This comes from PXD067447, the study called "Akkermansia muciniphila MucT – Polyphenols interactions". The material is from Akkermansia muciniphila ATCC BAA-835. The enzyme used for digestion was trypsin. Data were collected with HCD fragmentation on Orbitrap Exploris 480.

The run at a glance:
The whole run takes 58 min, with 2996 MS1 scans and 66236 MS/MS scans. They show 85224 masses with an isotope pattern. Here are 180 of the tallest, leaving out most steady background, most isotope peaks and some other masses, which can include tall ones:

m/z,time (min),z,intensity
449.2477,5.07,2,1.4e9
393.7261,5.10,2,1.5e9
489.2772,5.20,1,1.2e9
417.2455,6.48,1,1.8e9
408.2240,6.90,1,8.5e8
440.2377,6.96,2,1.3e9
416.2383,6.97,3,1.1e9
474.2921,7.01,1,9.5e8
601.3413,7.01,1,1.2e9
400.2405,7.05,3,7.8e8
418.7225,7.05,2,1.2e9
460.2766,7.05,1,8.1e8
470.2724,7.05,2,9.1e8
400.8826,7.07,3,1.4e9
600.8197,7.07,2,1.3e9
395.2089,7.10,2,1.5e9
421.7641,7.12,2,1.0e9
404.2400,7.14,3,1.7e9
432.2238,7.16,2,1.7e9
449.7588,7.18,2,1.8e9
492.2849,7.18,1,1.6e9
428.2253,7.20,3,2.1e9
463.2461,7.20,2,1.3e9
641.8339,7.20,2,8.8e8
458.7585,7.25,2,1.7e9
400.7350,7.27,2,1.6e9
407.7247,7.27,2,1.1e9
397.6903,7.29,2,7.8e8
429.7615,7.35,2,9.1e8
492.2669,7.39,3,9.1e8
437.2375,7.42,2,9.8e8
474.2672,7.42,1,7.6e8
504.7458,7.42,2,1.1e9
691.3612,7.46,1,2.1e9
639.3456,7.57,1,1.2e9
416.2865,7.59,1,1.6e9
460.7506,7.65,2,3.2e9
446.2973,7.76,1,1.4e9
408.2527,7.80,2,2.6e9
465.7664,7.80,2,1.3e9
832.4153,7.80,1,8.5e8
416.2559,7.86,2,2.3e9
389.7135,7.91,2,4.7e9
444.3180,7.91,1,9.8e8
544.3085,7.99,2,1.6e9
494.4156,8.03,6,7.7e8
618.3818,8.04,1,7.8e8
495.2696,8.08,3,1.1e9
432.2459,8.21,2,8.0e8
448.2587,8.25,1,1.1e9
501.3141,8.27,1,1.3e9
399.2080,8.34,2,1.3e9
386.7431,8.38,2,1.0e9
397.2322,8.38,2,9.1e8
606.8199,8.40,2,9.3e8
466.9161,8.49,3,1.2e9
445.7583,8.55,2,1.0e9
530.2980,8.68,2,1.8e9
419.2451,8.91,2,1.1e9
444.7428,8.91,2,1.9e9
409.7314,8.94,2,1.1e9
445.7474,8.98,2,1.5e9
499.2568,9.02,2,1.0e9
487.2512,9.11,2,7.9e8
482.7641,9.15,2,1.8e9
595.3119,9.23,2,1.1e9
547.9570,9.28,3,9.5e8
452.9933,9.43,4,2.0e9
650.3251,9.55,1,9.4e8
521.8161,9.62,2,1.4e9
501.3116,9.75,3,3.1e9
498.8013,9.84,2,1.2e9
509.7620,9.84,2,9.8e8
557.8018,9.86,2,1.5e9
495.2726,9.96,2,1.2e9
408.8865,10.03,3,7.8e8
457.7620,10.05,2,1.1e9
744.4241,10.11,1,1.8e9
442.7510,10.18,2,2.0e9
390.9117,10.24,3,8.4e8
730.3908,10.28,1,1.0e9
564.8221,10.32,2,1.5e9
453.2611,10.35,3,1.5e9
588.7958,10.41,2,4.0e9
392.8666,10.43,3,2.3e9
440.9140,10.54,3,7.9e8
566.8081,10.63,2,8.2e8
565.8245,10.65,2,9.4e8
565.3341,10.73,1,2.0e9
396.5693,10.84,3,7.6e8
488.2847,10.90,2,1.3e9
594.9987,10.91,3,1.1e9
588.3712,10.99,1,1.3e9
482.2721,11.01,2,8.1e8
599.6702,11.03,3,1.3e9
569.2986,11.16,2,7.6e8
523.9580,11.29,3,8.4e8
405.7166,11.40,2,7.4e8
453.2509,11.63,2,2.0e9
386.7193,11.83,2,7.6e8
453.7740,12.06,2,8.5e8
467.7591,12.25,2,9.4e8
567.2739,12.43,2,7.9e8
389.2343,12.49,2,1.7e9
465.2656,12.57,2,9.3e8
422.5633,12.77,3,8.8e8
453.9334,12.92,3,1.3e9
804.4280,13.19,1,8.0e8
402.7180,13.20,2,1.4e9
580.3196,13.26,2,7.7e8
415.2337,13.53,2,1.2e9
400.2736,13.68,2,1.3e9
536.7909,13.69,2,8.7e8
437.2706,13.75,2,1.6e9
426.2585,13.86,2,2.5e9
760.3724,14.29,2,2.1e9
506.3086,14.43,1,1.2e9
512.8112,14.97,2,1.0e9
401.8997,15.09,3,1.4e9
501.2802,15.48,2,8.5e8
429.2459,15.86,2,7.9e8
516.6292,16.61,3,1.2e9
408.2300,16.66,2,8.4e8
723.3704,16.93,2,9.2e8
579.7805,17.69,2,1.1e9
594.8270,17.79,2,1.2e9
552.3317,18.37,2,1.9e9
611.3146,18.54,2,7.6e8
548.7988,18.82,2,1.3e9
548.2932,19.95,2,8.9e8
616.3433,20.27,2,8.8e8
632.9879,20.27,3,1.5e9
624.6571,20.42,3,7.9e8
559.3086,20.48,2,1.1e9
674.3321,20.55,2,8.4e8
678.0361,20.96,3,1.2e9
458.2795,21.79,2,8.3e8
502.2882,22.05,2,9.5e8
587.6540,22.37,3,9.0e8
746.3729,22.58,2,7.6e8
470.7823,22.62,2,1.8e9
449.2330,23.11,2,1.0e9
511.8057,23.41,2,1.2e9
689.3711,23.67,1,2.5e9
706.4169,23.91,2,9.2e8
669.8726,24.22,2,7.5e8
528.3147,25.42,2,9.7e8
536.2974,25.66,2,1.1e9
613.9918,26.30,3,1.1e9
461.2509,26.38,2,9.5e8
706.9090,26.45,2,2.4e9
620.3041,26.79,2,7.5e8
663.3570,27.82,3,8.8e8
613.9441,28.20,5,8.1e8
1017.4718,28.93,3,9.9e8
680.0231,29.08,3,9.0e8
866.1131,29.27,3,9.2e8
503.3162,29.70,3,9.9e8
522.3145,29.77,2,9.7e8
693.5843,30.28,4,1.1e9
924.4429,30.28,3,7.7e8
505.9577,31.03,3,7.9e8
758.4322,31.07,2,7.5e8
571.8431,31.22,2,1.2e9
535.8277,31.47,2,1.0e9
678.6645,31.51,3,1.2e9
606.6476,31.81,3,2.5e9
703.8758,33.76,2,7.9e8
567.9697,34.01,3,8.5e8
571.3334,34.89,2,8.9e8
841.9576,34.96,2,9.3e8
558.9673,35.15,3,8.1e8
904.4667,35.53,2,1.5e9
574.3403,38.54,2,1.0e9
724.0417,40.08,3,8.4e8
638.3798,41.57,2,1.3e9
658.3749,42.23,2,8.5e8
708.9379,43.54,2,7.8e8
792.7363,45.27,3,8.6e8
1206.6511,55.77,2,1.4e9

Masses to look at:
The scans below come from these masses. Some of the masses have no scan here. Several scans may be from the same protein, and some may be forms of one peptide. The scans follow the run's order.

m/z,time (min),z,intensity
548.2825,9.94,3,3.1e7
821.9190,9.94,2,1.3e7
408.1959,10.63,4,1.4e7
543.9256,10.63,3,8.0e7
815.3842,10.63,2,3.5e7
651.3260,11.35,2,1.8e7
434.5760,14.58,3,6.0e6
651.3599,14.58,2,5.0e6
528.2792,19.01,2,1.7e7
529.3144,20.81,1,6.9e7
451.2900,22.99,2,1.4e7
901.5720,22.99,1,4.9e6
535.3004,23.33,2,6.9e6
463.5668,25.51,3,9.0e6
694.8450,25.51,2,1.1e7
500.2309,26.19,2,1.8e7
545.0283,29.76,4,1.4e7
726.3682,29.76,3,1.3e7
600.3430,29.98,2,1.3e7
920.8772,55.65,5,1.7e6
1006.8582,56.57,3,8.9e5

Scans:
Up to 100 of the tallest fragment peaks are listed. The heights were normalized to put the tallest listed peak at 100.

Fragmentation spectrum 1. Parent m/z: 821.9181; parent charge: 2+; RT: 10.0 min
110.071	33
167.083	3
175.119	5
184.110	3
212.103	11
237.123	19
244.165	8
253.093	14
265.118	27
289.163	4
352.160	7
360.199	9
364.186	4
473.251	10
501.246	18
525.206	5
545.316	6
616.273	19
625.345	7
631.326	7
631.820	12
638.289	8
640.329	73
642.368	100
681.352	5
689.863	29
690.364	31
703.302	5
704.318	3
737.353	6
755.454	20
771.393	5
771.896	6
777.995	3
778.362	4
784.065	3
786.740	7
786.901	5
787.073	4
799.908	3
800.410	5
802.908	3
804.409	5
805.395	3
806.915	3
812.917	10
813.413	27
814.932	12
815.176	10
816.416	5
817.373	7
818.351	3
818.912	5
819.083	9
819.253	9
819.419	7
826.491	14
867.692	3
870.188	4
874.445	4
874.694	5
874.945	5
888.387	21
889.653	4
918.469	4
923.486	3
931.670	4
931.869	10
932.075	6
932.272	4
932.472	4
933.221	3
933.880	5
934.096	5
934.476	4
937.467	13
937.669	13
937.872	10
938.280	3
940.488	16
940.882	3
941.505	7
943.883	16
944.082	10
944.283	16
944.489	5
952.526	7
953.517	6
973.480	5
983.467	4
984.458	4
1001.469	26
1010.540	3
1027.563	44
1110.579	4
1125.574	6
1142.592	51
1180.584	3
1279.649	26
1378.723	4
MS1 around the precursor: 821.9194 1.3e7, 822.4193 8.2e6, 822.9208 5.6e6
Proposed sequence: TYVHDSNALPGKANR
ID confidence: 0.99
Lower-ranked matches: none close
What each peak is: y1 at 175.119, y2 at 289.163, y3 at 360.199, y5 at 545.316, y6 at 642.368, y7 at 755.454, y8 at 826.491, y10 at 1027.563, y11 at 1142.592, y12 at 1279.649, y12 2+ at 640.329, y13 at 1378.723, y13 2+ at 689.863, y14 2+ at 771.393, b2 at 265.118, b3 at 364.186, b4 at 501.246, b5 at 616.273, b6 at 703.302, b8 at 888.387, b9 at 1001.469, y6-NH3 at 625.345, y10-NH3 at 1010.540, y11-NH3 at 1125.574, y12-H2O 2+ at 631.326, y12-NH3 2+ at 631.820, y13-NH3 2+ at 681.352, b9-H2O at 983.467, a2 at 237.123, a4 at 473.251, a9 at 973.480, parent-H2O 2+ at 812.917, parent-NH3 2+ at 813.413, internal-HD at 253.093, internal-VHD at 352.160, imm. H at 110.071, y13 2+ 13C at 690.364, y14 2+ 13C at 771.896

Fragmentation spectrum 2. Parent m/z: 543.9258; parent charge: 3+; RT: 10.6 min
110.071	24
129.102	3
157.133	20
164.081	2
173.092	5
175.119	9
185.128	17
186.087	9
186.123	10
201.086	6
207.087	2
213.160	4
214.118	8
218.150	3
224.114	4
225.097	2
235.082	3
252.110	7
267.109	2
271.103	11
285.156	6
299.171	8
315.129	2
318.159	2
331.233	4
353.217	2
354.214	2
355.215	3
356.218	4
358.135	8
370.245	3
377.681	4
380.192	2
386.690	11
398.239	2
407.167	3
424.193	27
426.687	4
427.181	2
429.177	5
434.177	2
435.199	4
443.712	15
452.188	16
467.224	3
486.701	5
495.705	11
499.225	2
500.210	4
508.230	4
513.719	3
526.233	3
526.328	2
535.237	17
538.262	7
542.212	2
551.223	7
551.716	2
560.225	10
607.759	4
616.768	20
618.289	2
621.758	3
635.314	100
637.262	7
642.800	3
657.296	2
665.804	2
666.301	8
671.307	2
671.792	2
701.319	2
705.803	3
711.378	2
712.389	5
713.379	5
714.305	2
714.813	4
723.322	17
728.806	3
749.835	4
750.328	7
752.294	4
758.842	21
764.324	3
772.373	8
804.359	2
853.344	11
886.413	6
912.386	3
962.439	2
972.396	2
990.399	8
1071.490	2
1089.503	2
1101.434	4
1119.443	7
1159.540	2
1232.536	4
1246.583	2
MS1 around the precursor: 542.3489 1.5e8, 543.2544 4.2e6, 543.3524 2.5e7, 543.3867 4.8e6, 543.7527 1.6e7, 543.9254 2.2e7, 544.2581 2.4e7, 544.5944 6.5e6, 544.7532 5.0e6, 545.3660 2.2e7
Proposed sequence: IANVIEHTDHAASHD
ID confidence: 0.99
Lower-ranked matches: none close
What each peak is: y2 at 271.103, y3 at 358.135, y4 at 429.177, y5 at 500.210, y6 at 637.262, y7 at 752.294, y8 at 853.344, y9 at 990.399, y9 2+ at 495.705, y10 at 1119.443, y10 2+ at 560.225, y11 at 1232.536, y11 2+ at 616.768, y12 2+ at 666.301, y13 2+ at 723.322, y14 2+ at 758.842, b2 at 185.128, b3 at 299.171, b4 at 398.239, y9-H2O at 972.396, y9-H2O 2+ at 486.701, y10-H2O at 1101.434, y10-H2O 2+ at 551.223, y11-H2O 2+ at 607.759, y12-H2O 2+ at 657.296, y13-NH3 2+ at 714.813, y14-H2O 2+ at 749.835, y14-NH3 2+ at 750.328, a2 at 157.133, a4 at 370.245, internal-AN at 186.087, internal-NV-CO at 186.123, internal-SH-H2O at 207.087, internal-VI at 213.160, internal-NV at 214.118, internal-SH at 225.097, internal-EH at 267.109, internal-ANV at 285.156, internal-IEH at 380.192, imm. H at 110.071

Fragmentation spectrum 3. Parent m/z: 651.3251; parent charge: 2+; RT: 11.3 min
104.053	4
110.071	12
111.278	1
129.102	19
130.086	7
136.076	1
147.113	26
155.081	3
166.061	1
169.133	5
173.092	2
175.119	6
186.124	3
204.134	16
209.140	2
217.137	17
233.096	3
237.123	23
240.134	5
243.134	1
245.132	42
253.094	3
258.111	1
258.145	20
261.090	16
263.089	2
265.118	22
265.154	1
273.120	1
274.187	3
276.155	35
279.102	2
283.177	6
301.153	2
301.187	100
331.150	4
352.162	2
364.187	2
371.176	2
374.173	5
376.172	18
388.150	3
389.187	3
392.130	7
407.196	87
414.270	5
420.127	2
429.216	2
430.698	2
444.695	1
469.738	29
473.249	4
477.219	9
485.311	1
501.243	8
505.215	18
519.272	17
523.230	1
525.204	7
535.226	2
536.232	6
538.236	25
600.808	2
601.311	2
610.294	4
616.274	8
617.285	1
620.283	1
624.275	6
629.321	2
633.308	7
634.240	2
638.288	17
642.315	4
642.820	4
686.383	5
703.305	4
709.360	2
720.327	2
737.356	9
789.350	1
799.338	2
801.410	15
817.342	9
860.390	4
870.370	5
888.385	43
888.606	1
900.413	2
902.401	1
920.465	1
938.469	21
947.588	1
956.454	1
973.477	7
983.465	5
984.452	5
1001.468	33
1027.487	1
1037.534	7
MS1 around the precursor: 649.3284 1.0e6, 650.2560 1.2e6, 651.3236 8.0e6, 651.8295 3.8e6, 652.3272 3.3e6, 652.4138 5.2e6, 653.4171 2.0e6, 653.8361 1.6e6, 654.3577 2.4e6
Compared with scan 1, the neutral mass is about 341.19 Da lighter. Recurring here: that scan's b2, b3, b4, b5, b6, b8 and b9. Shifted by that mass: that scan's y5 to 204.134 (y2 here), y6 to 301.187 (y3 here), y7 to 414.270 (y4 here), y8 to 485.311 (y5 here), y10 to 686.383 (y7 here).
Proposed sequence: TYVHDSNALPGK
ID confidence: 0.90
Lower-ranked matches: none close
What each peak is: y1 at 147.113, y2 at 204.134, y3 at 301.187, y4 at 414.270, y5 at 485.311, y7 at 686.383, y8 at 801.410, y9 at 938.469, y9 2+ at 469.738, y10 at 1037.534, y10 2+ at 519.272, y11 2+ at 600.808, b2 at 265.118, b3 at 364.187, b4 at 501.243, b5 at 616.274, b6 at 703.305, b7 at 817.342, b8 at 888.385, b8 2+ at 444.695, b9 at 1001.468, y1-H2O at 129.102, y1-NH3 at 130.086, y2-H2O at 186.124, y3-H2O at 283.177, y9-H2O at 920.465, b7-H2O at 799.338, b8-H2O at 870.370, b9-H2O at 983.465, a2 at 237.123, a4 at 473.249, a7 at 789.350, a8 at 860.390, a9 at 973.477, parent-NH3 2+ at 642.820, internal-PG at 155.081, internal-HD at 253.094, internal-SNA at 273.120, internal-VHD at 352.162, imm. H at 110.071, imm. Y at 136.076, y11 2+ 13C at 601.311

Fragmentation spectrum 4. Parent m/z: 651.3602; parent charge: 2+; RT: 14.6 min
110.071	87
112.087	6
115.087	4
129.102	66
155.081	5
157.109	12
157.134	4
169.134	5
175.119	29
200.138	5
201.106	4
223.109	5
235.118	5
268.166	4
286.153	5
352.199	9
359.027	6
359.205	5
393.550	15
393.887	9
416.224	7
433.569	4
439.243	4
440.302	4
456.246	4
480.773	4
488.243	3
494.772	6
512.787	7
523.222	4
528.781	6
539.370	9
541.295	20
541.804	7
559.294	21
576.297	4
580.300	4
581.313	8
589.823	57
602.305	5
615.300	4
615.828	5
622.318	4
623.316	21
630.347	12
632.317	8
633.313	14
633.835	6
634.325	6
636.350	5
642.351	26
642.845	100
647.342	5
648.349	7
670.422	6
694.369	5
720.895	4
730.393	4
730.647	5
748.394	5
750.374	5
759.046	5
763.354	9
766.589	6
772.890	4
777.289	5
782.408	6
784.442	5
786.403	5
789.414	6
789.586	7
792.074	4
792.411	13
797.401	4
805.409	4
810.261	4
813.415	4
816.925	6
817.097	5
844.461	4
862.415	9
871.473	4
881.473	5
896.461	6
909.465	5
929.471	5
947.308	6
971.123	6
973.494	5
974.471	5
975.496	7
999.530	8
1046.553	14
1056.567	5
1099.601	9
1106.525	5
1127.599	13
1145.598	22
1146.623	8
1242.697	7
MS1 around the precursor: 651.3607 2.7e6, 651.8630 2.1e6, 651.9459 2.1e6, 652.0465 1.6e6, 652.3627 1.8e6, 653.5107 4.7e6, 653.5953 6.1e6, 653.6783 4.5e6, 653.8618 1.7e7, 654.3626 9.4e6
Proposed sequence: RVALVMGGSQGAR
ID confidence: 0.99
Lower-ranked matches: none close
What each peak is: y1 at 175.119, y7 at 632.317, y8 at 763.354, y9 at 862.415, y10 at 975.496, y11 at 1046.553, y12 at 1145.598, b4 at 440.302, b5 at 539.370, b8 at 784.442, b9 at 871.473, b10 at 999.530, b11 at 1056.567, b11 2+ at 528.781, b12 at 1127.599, y1-H2O at 157.109, y3-NH3 at 286.153, a12 at 1099.601, parent-H2O 2+ at 642.351, parent-NH3 2+ at 642.845, imm. R-NH3 at 112.087

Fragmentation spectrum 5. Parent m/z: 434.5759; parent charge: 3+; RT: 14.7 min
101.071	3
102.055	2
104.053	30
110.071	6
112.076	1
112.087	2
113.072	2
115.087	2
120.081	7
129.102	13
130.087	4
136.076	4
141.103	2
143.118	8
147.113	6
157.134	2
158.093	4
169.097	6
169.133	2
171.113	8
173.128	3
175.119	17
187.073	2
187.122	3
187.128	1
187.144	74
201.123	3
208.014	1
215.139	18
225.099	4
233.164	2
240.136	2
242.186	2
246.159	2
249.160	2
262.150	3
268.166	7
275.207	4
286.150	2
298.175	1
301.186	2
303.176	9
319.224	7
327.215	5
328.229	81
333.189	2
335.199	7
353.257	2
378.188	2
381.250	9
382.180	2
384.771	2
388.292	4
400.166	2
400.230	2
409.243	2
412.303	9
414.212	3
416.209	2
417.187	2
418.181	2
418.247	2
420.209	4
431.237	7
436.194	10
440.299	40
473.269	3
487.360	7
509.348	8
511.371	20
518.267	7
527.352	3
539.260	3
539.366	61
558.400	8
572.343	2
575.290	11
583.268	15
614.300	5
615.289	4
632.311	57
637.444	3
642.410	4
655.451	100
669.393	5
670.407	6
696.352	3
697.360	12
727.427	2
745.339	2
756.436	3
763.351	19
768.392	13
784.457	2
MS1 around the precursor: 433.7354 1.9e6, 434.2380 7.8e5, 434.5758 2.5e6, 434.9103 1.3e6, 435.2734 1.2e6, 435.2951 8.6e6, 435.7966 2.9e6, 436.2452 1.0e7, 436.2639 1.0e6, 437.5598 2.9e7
Same neutral mass as scan 4, in a different charge state and at about the same time. The peaks in common include scan 4's b4, b5, b8, y1, y7 and y8.
Proposed sequence: RVALVMGGSQGAR
ID confidence: 0.99
Lower-ranked matches: none close
What each peak is: y1 at 175.119, y2 at 246.159, y3 at 303.176, y4 at 431.237, y5 at 518.267, y6 at 575.290, y7 at 632.311, y8 at 763.351, y8 2+ at 382.180, b3 at 327.215, b4 at 440.299, b5 at 539.366, b6 at 670.407, b7 at 727.427, b8 at 784.457, y1-NH3 at 158.093, y3-NH3 at 286.150, y4-NH3 at 414.212, y7-H2O at 614.300, y7-NH3 at 615.289, y8-H2O at 745.339, b2-NH3 2+ at 120.081, a4 at 412.303, a5 at 511.371, a6 at 642.410, imm. Q at 101.071, imm. M at 104.053, imm. R-NH3 at 112.087

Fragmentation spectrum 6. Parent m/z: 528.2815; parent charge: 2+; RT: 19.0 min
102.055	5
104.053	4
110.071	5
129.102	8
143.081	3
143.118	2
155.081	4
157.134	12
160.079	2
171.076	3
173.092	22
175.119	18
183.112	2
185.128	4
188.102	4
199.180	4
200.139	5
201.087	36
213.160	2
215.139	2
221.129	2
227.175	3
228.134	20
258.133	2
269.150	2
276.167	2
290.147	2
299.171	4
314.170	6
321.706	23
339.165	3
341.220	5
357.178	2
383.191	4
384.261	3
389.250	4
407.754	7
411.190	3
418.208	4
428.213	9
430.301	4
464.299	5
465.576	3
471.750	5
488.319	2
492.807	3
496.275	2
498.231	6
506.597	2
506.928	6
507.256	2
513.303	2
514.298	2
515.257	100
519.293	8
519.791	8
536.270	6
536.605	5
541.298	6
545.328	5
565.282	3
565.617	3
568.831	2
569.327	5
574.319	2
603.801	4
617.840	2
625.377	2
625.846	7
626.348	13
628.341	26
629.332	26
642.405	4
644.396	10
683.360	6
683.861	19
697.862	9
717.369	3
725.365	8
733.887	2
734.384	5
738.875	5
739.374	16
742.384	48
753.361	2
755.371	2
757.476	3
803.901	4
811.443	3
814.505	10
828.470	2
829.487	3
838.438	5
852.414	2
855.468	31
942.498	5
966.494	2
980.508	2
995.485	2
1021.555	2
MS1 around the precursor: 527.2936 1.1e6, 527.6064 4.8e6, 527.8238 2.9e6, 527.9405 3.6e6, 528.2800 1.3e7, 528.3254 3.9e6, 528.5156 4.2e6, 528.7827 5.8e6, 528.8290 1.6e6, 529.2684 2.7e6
Proposed sequence: AELNLPQDR
ID confidence: 0.90
Lower-ranked matches: none close
What each peak is: y1 at 175.119, y2 at 290.147, y3 at 418.208, y4 at 515.257, y4 2+ at 258.133, y5 at 628.341, y6 at 742.384, y7 at 855.468, b2 at 201.087, b3 at 314.170, b4 at 428.213, b5 at 541.298, y4-NH3 at 498.231, y7-NH3 at 838.438, y8-H2O at 966.494, b4-NH3 at 411.190, a2 at 173.092, a5 at 513.303, internal-LN-CO at 200.139, internal-LN at 228.134, internal-ELN-H2O at 339.165, internal-LNL at 341.220, internal-ELN at 357.178, imm. E at 102.055

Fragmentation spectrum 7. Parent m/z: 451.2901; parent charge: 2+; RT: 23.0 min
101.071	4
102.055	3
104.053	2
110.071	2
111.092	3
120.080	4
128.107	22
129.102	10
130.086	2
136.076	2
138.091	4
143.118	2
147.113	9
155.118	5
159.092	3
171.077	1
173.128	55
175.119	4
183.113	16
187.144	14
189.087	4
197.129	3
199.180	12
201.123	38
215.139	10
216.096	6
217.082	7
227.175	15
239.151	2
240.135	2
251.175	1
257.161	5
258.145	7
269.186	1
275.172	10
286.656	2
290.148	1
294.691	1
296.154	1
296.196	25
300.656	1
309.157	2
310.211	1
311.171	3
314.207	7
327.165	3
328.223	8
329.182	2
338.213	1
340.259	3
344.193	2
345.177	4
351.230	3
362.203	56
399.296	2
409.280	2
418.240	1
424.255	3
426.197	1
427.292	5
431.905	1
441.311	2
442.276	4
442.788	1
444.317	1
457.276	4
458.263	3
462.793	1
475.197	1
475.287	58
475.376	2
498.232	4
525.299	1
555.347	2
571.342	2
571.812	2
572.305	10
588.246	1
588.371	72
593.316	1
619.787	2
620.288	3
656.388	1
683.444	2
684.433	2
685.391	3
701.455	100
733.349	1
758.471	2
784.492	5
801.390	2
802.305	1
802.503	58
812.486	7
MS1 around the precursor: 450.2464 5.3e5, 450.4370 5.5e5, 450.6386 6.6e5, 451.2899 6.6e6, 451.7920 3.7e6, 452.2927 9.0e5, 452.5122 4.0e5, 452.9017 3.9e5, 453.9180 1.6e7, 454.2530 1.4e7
Proposed sequence: VTLLISQK
ID confidence: 0.99
Lower-ranked matches: none close
What each peak is: y1 at 147.113, y2 at 275.172, y3 at 362.203, y4 at 475.287, y5 at 588.371, y5 2+ at 294.691, y6 at 701.455, y6 2+ at 351.230, y7 at 802.503, b2 at 201.123, b3 at 314.207, b4 at 427.292, y1-H2O at 129.102, y1-NH3 at 130.086, y2-H2O at 257.161, y2-NH3 at 258.145, y3-H2O at 344.193, y3-NH3 at 345.177, y4-H2O at 457.276, y4-NH3 at 458.263, y5-NH3 at 571.342, y6-H2O at 683.444, y6-NH3 at 684.433, y7-H2O at 784.492, b2-H2O at 183.113, b3-H2O at 296.196, b4-H2O at 409.280, a2 at 173.128, a4 at 399.296, internal-TL-CO at 187.144, internal-TL-H2O at 197.129, internal-LL-CO at 199.180, internal-TL at 215.139, internal-SQ at 216.096, internal-LL at 227.175, internal-TLL-H2O at 310.211, internal-ISQ-H2O at 311.171, internal-TLL at 328.223, internal-ISQ at 329.182, internal-LLI at 340.259, imm. Q at 101.071

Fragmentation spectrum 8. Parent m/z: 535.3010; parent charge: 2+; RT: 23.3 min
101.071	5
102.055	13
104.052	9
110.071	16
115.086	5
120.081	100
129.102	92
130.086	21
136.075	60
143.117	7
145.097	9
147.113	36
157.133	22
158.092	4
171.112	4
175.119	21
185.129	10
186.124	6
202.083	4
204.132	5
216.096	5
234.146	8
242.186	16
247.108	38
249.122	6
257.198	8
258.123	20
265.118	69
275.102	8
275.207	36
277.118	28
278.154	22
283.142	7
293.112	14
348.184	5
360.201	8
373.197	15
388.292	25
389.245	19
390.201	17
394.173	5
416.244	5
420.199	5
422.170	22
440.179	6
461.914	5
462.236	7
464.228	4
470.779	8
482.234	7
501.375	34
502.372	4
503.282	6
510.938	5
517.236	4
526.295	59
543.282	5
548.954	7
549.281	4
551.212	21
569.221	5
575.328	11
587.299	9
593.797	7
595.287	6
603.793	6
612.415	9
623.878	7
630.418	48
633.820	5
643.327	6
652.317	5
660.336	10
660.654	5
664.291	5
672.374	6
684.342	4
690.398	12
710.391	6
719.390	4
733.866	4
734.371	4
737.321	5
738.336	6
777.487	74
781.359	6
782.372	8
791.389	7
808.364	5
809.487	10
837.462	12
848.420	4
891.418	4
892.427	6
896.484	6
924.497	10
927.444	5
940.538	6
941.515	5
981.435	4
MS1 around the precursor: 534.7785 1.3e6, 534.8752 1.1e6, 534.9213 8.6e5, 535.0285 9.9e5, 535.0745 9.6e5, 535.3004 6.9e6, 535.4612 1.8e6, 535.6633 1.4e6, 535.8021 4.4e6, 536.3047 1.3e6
Proposed sequence: EYFEIIKK
ID confidence: 0.99
Lower-ranked matches: none close
What each peak is: y1 at 147.113, y2 at 275.207, y3 at 388.292, y4 at 501.375, y5 at 630.418, y6 at 777.487, y6 2+ at 389.245, y7 2+ at 470.779, b2 at 293.112, b3 at 440.179, b4 at 569.221, y1-H2O at 129.102, y1-NH3 at 130.086, y2-H2O at 257.198, y5-H2O at 612.415, b2-H2O at 275.102, b3-H2O at 422.170, b4-H2O at 551.212, b5-H2O at 664.291, a1 at 102.055, a2 at 265.118, parent-H2O 2+ at 526.295, internal-IK at 242.186, internal-FE-CO at 249.122, internal-FE at 277.118, internal-FEI at 390.201, internal-FEII at 503.282, imm. F at 120.081, imm. Y at 136.075

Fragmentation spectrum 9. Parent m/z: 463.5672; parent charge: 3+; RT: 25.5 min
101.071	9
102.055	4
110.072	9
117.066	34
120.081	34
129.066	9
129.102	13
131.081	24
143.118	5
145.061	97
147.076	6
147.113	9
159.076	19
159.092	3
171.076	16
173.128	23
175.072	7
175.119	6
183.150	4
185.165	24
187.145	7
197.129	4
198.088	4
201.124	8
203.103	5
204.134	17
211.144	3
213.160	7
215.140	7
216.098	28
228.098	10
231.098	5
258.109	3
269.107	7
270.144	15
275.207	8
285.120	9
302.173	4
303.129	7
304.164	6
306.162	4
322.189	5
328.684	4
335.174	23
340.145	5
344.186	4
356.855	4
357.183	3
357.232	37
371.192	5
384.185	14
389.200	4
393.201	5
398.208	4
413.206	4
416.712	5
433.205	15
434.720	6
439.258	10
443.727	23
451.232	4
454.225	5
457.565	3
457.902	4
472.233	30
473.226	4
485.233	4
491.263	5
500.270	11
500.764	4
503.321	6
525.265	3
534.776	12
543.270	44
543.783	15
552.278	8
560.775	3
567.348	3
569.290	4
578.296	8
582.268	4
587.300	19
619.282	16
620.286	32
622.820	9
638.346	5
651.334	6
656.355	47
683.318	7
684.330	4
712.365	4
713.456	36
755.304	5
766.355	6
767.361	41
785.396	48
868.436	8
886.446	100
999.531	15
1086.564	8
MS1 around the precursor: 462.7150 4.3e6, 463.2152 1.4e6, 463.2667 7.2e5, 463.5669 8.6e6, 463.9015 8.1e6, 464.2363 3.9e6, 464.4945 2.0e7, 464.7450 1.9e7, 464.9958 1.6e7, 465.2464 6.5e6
Proposed sequence: SGASSLTELAHMGK
ID confidence: 0.99
Lower-ranked matches: none close
What each peak is: y1 at 147.113, y2 at 204.134, y3 at 335.174, y4 at 472.233, y5 at 543.270, y6 at 656.355, y6 2+ at 328.684, y7 at 785.396, y7 2+ at 393.201, y8 at 886.446, y8 2+ at 443.727, y9 at 999.531, y9 2+ at 500.270, y10 at 1086.564, y10 2+ at 543.783, y11 2+ at 587.300, y12 2+ at 622.820, y13 2+ at 651.334, b2 at 145.061, b3 at 216.098, b4 at 303.129, y1-H2O at 129.102, y4-H2O at 454.225, y8-H2O at 868.436, y8-H2O 2+ at 434.720, y9-H2O 2+ at 491.263, y10-H2O 2+ at 534.776, y11-H2O 2+ at 578.296, b3-H2O at 198.088, b4-H2O at 285.120, b6-H2O at 485.233, a2 at 117.066, parent-H2O 3+ at 457.565, internal-GA-CO at 101.071, internal-GA at 129.066, internal-AS-CO at 131.081, internal-SS-CO at 147.076, internal-AS at 159.076, internal-SL-CO at 173.128, internal-SS at 175.072, internal-LT-CO at 187.145, internal-LT-H2O at 197.129, internal-SL at 201.124, internal-TE-CO at 203.103, internal-LT at 215.140, internal-TE at 231.098, internal-HM at 269.107, internal-SLT at 302.173, internal-LAH at 322.189, internal-AHM at 340.145, internal-SSLT at 389.200, internal-ELAH at 451.232, imm. E at 102.055, imm. H at 110.072, parent-H2O 3+ 13C at 457.902

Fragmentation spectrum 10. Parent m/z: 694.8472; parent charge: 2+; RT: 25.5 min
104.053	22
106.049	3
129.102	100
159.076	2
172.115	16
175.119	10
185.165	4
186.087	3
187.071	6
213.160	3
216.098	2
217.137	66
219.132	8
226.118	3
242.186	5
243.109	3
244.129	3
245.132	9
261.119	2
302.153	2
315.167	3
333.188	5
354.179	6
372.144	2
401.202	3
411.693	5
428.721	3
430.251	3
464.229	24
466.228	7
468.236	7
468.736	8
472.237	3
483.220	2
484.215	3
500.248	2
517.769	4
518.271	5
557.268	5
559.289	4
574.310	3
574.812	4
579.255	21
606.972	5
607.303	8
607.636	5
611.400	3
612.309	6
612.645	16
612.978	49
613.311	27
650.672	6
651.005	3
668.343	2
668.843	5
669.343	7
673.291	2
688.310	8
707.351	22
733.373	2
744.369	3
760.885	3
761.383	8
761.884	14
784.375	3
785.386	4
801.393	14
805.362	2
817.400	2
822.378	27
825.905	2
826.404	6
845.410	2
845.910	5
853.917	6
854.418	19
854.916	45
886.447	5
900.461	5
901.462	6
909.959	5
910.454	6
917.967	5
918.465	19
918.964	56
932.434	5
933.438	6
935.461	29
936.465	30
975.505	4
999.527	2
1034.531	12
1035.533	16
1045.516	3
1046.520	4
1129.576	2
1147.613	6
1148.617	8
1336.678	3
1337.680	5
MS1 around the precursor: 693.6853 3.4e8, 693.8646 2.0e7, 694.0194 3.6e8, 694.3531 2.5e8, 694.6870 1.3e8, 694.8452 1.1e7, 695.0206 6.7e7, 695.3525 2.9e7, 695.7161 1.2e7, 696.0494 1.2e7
The same neutral mass as scan 9, in a different charge state and at about the same time. Shared peaks include scan 9's b3, y4, y7, y8 and y9.
Proposed sequence: SGASSLTELAHMGK
ID confidence: 0.90
Lower-ranked matches: none close
What each peak is: y4 at 472.237, y7 at 785.386, y8 at 886.447, y9 at 999.527, b3 at 216.098, y1-H2O at 129.102, imm. M at 104.053
Probable co-eluting peptide: MIKGEGQGMLVLDKDMSAR, charge 3, m/z 693.69; its peaks: y1 at 175.119, b2 at 245.132, y3 at 333.188, b4 at 430.251, y4 at 464.229, b5 at 559.289, y5 at 579.255, y6 at 707.351, b7 at 744.369, b8 at 801.393, y7 at 822.378, b9 at 932.434, y8 at 935.461, y9 at 1034.531, b10 at 1045.516, y10 at 1147.613

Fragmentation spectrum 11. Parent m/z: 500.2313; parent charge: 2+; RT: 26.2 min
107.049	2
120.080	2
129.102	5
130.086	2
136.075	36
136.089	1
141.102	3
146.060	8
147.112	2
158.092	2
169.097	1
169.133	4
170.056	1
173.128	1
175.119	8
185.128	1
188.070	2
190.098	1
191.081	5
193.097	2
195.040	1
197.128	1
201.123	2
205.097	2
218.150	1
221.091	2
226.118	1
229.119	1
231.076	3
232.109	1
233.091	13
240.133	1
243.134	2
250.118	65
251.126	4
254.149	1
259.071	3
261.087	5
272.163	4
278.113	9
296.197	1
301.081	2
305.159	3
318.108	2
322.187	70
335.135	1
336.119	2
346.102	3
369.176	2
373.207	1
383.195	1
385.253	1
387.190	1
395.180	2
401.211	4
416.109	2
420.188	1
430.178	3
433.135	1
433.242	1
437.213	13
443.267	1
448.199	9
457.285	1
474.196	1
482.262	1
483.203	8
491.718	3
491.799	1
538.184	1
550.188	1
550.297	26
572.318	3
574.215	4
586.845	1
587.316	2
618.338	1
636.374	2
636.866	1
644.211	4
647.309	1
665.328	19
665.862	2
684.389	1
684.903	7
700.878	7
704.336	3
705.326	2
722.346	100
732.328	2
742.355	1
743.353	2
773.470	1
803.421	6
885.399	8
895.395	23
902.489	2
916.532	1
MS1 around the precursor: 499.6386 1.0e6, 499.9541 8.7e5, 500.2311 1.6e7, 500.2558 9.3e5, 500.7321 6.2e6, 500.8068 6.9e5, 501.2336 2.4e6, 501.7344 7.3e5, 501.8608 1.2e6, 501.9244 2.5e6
Proposed sequence: NYGDLDFR
ID confidence: 0.99
Lower-ranked matches: none close
What each peak is: y1 at 175.119, y2 at 322.187, y3 at 437.213, y4 at 550.297, y5 at 665.328, y6 at 722.346, b2 at 278.113, b3 at 335.135, y1-NH3 at 158.092, y2-NH3 at 305.159, y3-NH3 at 420.188, y5-H2O at 647.309, y6-H2O at 704.336, y6-NH3 at 705.326, b2-NH3 at 261.087, b3-NH3 at 318.108, b4-NH3 at 433.135, a2 at 250.118, parent-NH3 2+ at 491.718, internal-YG-CO at 193.097, internal-DL-CO at 201.123, internal-YG at 221.091, internal-DL at 229.119, internal-YGD at 336.119, imm. F at 120.080, imm. Y at 136.075

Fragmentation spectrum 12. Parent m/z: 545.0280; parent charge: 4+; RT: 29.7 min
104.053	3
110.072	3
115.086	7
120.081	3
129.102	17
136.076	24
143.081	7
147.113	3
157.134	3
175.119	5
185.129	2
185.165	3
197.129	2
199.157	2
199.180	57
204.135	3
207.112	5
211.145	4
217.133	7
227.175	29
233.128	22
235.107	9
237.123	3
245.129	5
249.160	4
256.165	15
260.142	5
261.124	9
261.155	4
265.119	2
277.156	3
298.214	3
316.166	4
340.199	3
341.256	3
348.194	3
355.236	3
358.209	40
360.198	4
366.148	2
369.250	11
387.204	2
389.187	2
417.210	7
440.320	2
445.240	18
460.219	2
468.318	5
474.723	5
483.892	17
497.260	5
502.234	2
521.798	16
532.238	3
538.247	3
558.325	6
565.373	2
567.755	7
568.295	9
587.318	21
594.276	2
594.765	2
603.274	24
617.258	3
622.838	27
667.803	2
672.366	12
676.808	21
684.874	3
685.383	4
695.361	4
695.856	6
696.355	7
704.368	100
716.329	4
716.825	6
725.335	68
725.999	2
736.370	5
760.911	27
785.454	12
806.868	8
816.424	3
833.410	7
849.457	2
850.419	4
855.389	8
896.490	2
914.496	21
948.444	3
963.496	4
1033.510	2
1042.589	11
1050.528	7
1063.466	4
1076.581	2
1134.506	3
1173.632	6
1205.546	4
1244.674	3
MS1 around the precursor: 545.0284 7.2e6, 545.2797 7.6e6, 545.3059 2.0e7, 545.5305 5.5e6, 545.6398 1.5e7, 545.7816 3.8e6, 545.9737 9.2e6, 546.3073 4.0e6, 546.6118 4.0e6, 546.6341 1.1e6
Proposed sequence: AALLVPYPFAADDHQAHNAR
ID confidence: 0.99
Lower-ranked matches: none close
What each peak is: y1 at 175.119, y3 at 360.198, y4 at 497.260, y5 at 568.295, y6 at 696.355, y7 at 833.410, y7 2+ at 417.210, y8 at 948.444, y8 2+ at 474.723, y9 at 1063.466, y9 2+ at 532.238, y10 at 1134.506, y10 2+ at 567.755, y11 at 1205.546, y11 2+ at 603.274, y12 2+ at 676.808, y13 2+ at 725.335, y13 3+ at 483.892, y14 2+ at 806.868, y14 3+ at 538.247, y15 2+ at 855.389, b2 at 143.081, b3 at 256.165, b4 at 369.250, b5 at 468.318, b6 at 565.373, y11-NH3 2+ at 594.765, y12-H2O 2+ at 667.803, y13-H2O 2+ at 716.329, y13-NH3 2+ at 716.825, a2 at 115.086, a4 at 341.256, a5 at 440.320, internal-ALL at 298.214, internal-PFA at 316.166, internal-PFAA at 387.204, internal-PFAADD at 617.258, imm. H at 110.072, imm. F at 120.081, imm. Y at 136.076
Probable co-eluting peptide: ILYAMKELNLSPGGK, charge 3, m/z 545.31; its peaks: y1 at 147.113, y2 at 204.135, b2 at 227.175, y3 at 261.155, y4 at 358.209, y5 at 445.240, y6 at 558.325, y7 at 672.366, y8 at 785.454, b7 at 849.457, y9 at 914.496, y10 at 1042.589, b9 at 1076.581, y11 at 1173.632, y12 at 1244.674

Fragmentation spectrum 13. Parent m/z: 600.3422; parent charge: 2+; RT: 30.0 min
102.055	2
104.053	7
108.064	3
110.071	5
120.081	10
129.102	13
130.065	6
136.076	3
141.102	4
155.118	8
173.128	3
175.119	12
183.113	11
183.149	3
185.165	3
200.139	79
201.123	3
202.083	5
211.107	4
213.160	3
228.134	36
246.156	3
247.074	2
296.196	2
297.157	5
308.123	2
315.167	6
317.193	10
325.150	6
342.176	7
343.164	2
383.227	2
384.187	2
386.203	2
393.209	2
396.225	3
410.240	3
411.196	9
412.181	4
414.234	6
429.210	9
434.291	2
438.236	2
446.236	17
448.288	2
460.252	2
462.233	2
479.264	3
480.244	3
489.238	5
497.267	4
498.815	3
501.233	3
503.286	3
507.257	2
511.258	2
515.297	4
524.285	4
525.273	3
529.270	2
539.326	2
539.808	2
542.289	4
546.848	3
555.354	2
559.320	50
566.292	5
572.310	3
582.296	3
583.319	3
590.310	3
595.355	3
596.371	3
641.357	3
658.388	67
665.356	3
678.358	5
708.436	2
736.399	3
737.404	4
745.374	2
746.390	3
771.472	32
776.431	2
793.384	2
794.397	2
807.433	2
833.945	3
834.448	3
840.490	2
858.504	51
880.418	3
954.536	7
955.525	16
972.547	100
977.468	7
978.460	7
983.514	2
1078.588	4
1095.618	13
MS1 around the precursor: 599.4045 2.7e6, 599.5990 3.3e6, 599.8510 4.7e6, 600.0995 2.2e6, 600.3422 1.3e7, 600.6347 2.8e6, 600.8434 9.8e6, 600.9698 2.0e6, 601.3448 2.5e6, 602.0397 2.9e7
Proposed sequence: NLNSLVIEAAR
ID confidence: 0.99
Lower-ranked matches: none close
What each peak is: y1 at 175.119, y2 at 246.156, y3 at 317.193, y4 at 446.236, y5 at 559.320, y6 at 658.388, y7 at 771.472, y8 at 858.504, y9 at 972.547, b2 at 228.134, b3 at 342.176, b4 at 429.210, b5 at 542.289, b6 at 641.357, y8-H2O at 840.490, y9-NH3 at 955.525, b2-NH3 at 211.107, b3-NH3 at 325.150, b4-H2O at 411.196, b4-NH3 at 412.181, b5-H2O at 524.285, a2 at 200.139, internal-SL-CO at 173.128, internal-SL-H2O at 183.113, internal-LV-CO at 185.165, internal-SL at 201.123, internal-NS at 202.083, internal-LV at 213.160, internal-LNS-H2O at 297.157, internal-LNS at 315.167, internal-NSLV at 414.234, imm. E at 102.055

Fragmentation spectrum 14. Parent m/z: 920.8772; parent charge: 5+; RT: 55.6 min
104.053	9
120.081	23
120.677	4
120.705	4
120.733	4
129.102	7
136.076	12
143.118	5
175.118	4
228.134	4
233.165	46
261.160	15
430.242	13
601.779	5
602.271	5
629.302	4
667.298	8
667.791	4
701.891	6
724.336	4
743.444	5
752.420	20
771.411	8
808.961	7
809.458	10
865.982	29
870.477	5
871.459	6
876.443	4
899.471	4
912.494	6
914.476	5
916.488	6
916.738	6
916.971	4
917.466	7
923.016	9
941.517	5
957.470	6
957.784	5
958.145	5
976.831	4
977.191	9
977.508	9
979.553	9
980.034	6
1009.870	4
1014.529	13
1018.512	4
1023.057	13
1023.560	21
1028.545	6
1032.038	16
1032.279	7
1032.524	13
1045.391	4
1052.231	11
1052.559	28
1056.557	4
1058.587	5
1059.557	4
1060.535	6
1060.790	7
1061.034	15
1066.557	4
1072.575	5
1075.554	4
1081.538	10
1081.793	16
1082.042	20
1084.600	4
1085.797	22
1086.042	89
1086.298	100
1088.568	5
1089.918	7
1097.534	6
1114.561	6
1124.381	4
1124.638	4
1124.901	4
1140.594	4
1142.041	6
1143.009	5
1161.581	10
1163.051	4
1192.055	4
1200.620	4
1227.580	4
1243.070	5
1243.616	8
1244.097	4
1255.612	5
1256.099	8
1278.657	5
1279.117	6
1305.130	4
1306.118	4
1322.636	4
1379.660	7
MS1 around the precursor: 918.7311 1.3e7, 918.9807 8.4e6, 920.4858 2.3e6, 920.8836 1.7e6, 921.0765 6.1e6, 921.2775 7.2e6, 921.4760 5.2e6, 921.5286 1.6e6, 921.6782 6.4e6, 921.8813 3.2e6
Proposed sequence: no reliable match

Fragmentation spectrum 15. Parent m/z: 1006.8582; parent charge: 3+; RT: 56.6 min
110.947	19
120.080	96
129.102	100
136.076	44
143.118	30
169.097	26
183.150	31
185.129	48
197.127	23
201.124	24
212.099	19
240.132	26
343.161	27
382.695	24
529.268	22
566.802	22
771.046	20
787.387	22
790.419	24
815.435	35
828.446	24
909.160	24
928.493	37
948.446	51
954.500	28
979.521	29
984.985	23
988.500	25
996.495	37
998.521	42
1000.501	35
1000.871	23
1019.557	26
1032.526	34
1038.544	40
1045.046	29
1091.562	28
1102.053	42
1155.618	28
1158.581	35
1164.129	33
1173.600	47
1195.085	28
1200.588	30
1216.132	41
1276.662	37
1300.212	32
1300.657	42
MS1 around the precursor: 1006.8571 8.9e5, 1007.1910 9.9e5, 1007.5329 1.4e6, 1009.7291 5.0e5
Proposed sequence: IAFSGLNLDAVWENIVKSIGGIEMEQGK
ID confidence: 0.90
Lower-ranked matches: none close
What each peak is: y9 at 948.446, y12 at 1276.662, y20 2+ at 1102.053, y21 2+ at 1158.581, y24 2+ at 1300.657, b2 at 185.129, b18 2+ at 979.521, y1-H2O at 129.102, y18-NH3 2+ at 1000.501, parent-H2O 3+ at 1000.871, internal-NLD at 343.161, imm. F at 120.080

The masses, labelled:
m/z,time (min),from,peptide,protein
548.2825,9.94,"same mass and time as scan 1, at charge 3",TYVHDSNALPGKANR,murG
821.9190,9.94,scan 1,TYVHDSNALPGKANR,murG
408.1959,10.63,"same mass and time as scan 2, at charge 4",IANVIEHTDHAASHD,murG
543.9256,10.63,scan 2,IANVIEHTDHAASHD,murG
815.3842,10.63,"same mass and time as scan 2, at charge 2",IANVIEHTDHAASHD,murG
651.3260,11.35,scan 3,TYVHDSNALPGK,murG
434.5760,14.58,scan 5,RVALVMGGSQGAR,murG
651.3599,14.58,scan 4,RVALVMGGSQGAR,murG
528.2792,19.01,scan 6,AELNLPQDR,murG
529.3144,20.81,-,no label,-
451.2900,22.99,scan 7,VTLLISQK,murG
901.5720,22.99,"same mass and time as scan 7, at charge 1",VTLLISQK,murG
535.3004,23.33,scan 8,EYFEIIKK,DUF4391 domain-containing protein (B2ULF4)
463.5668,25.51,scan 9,SGASSLTELAHMGK,murG
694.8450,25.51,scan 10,SGASSLTELAHMGK,murG
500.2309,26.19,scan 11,NYGDLDFR,murG
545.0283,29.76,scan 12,AALLVPYPFAADDHQAHNAR,murG
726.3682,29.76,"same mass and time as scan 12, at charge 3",AALLVPYPFAADDHQAHNAR,murG
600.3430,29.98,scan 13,NLNSLVIEAAR,murG
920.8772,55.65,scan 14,no label,-
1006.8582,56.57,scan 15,IAFSGLNLDAVWENIVKSIGGIEMEQGK,DUF4391 domain-containing protein (B2ULF4)

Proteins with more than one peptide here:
- Scans 1, 2, 3, 4, 5, 6, 7, 9, 10, 11, 12 and 13: 10 peptides of UDP-N-acetylglucosamine--N-acetylmuramyl-(pentapeptide) pyrophosphoryl-undecaprenol N-acetylglucosamine transferase (murG, B2UPW1). These scans cover residues 41-48, 57-64, 127-141, 188-220, 273-306 and 360-374 of its 374 residues.
- Scans 8 and 15: 2 peptides of DUF4391 domain-containing protein (Amuc_1520, B2ULF4). These scans cover residues 124-151 and 188-195 of its 200 residues.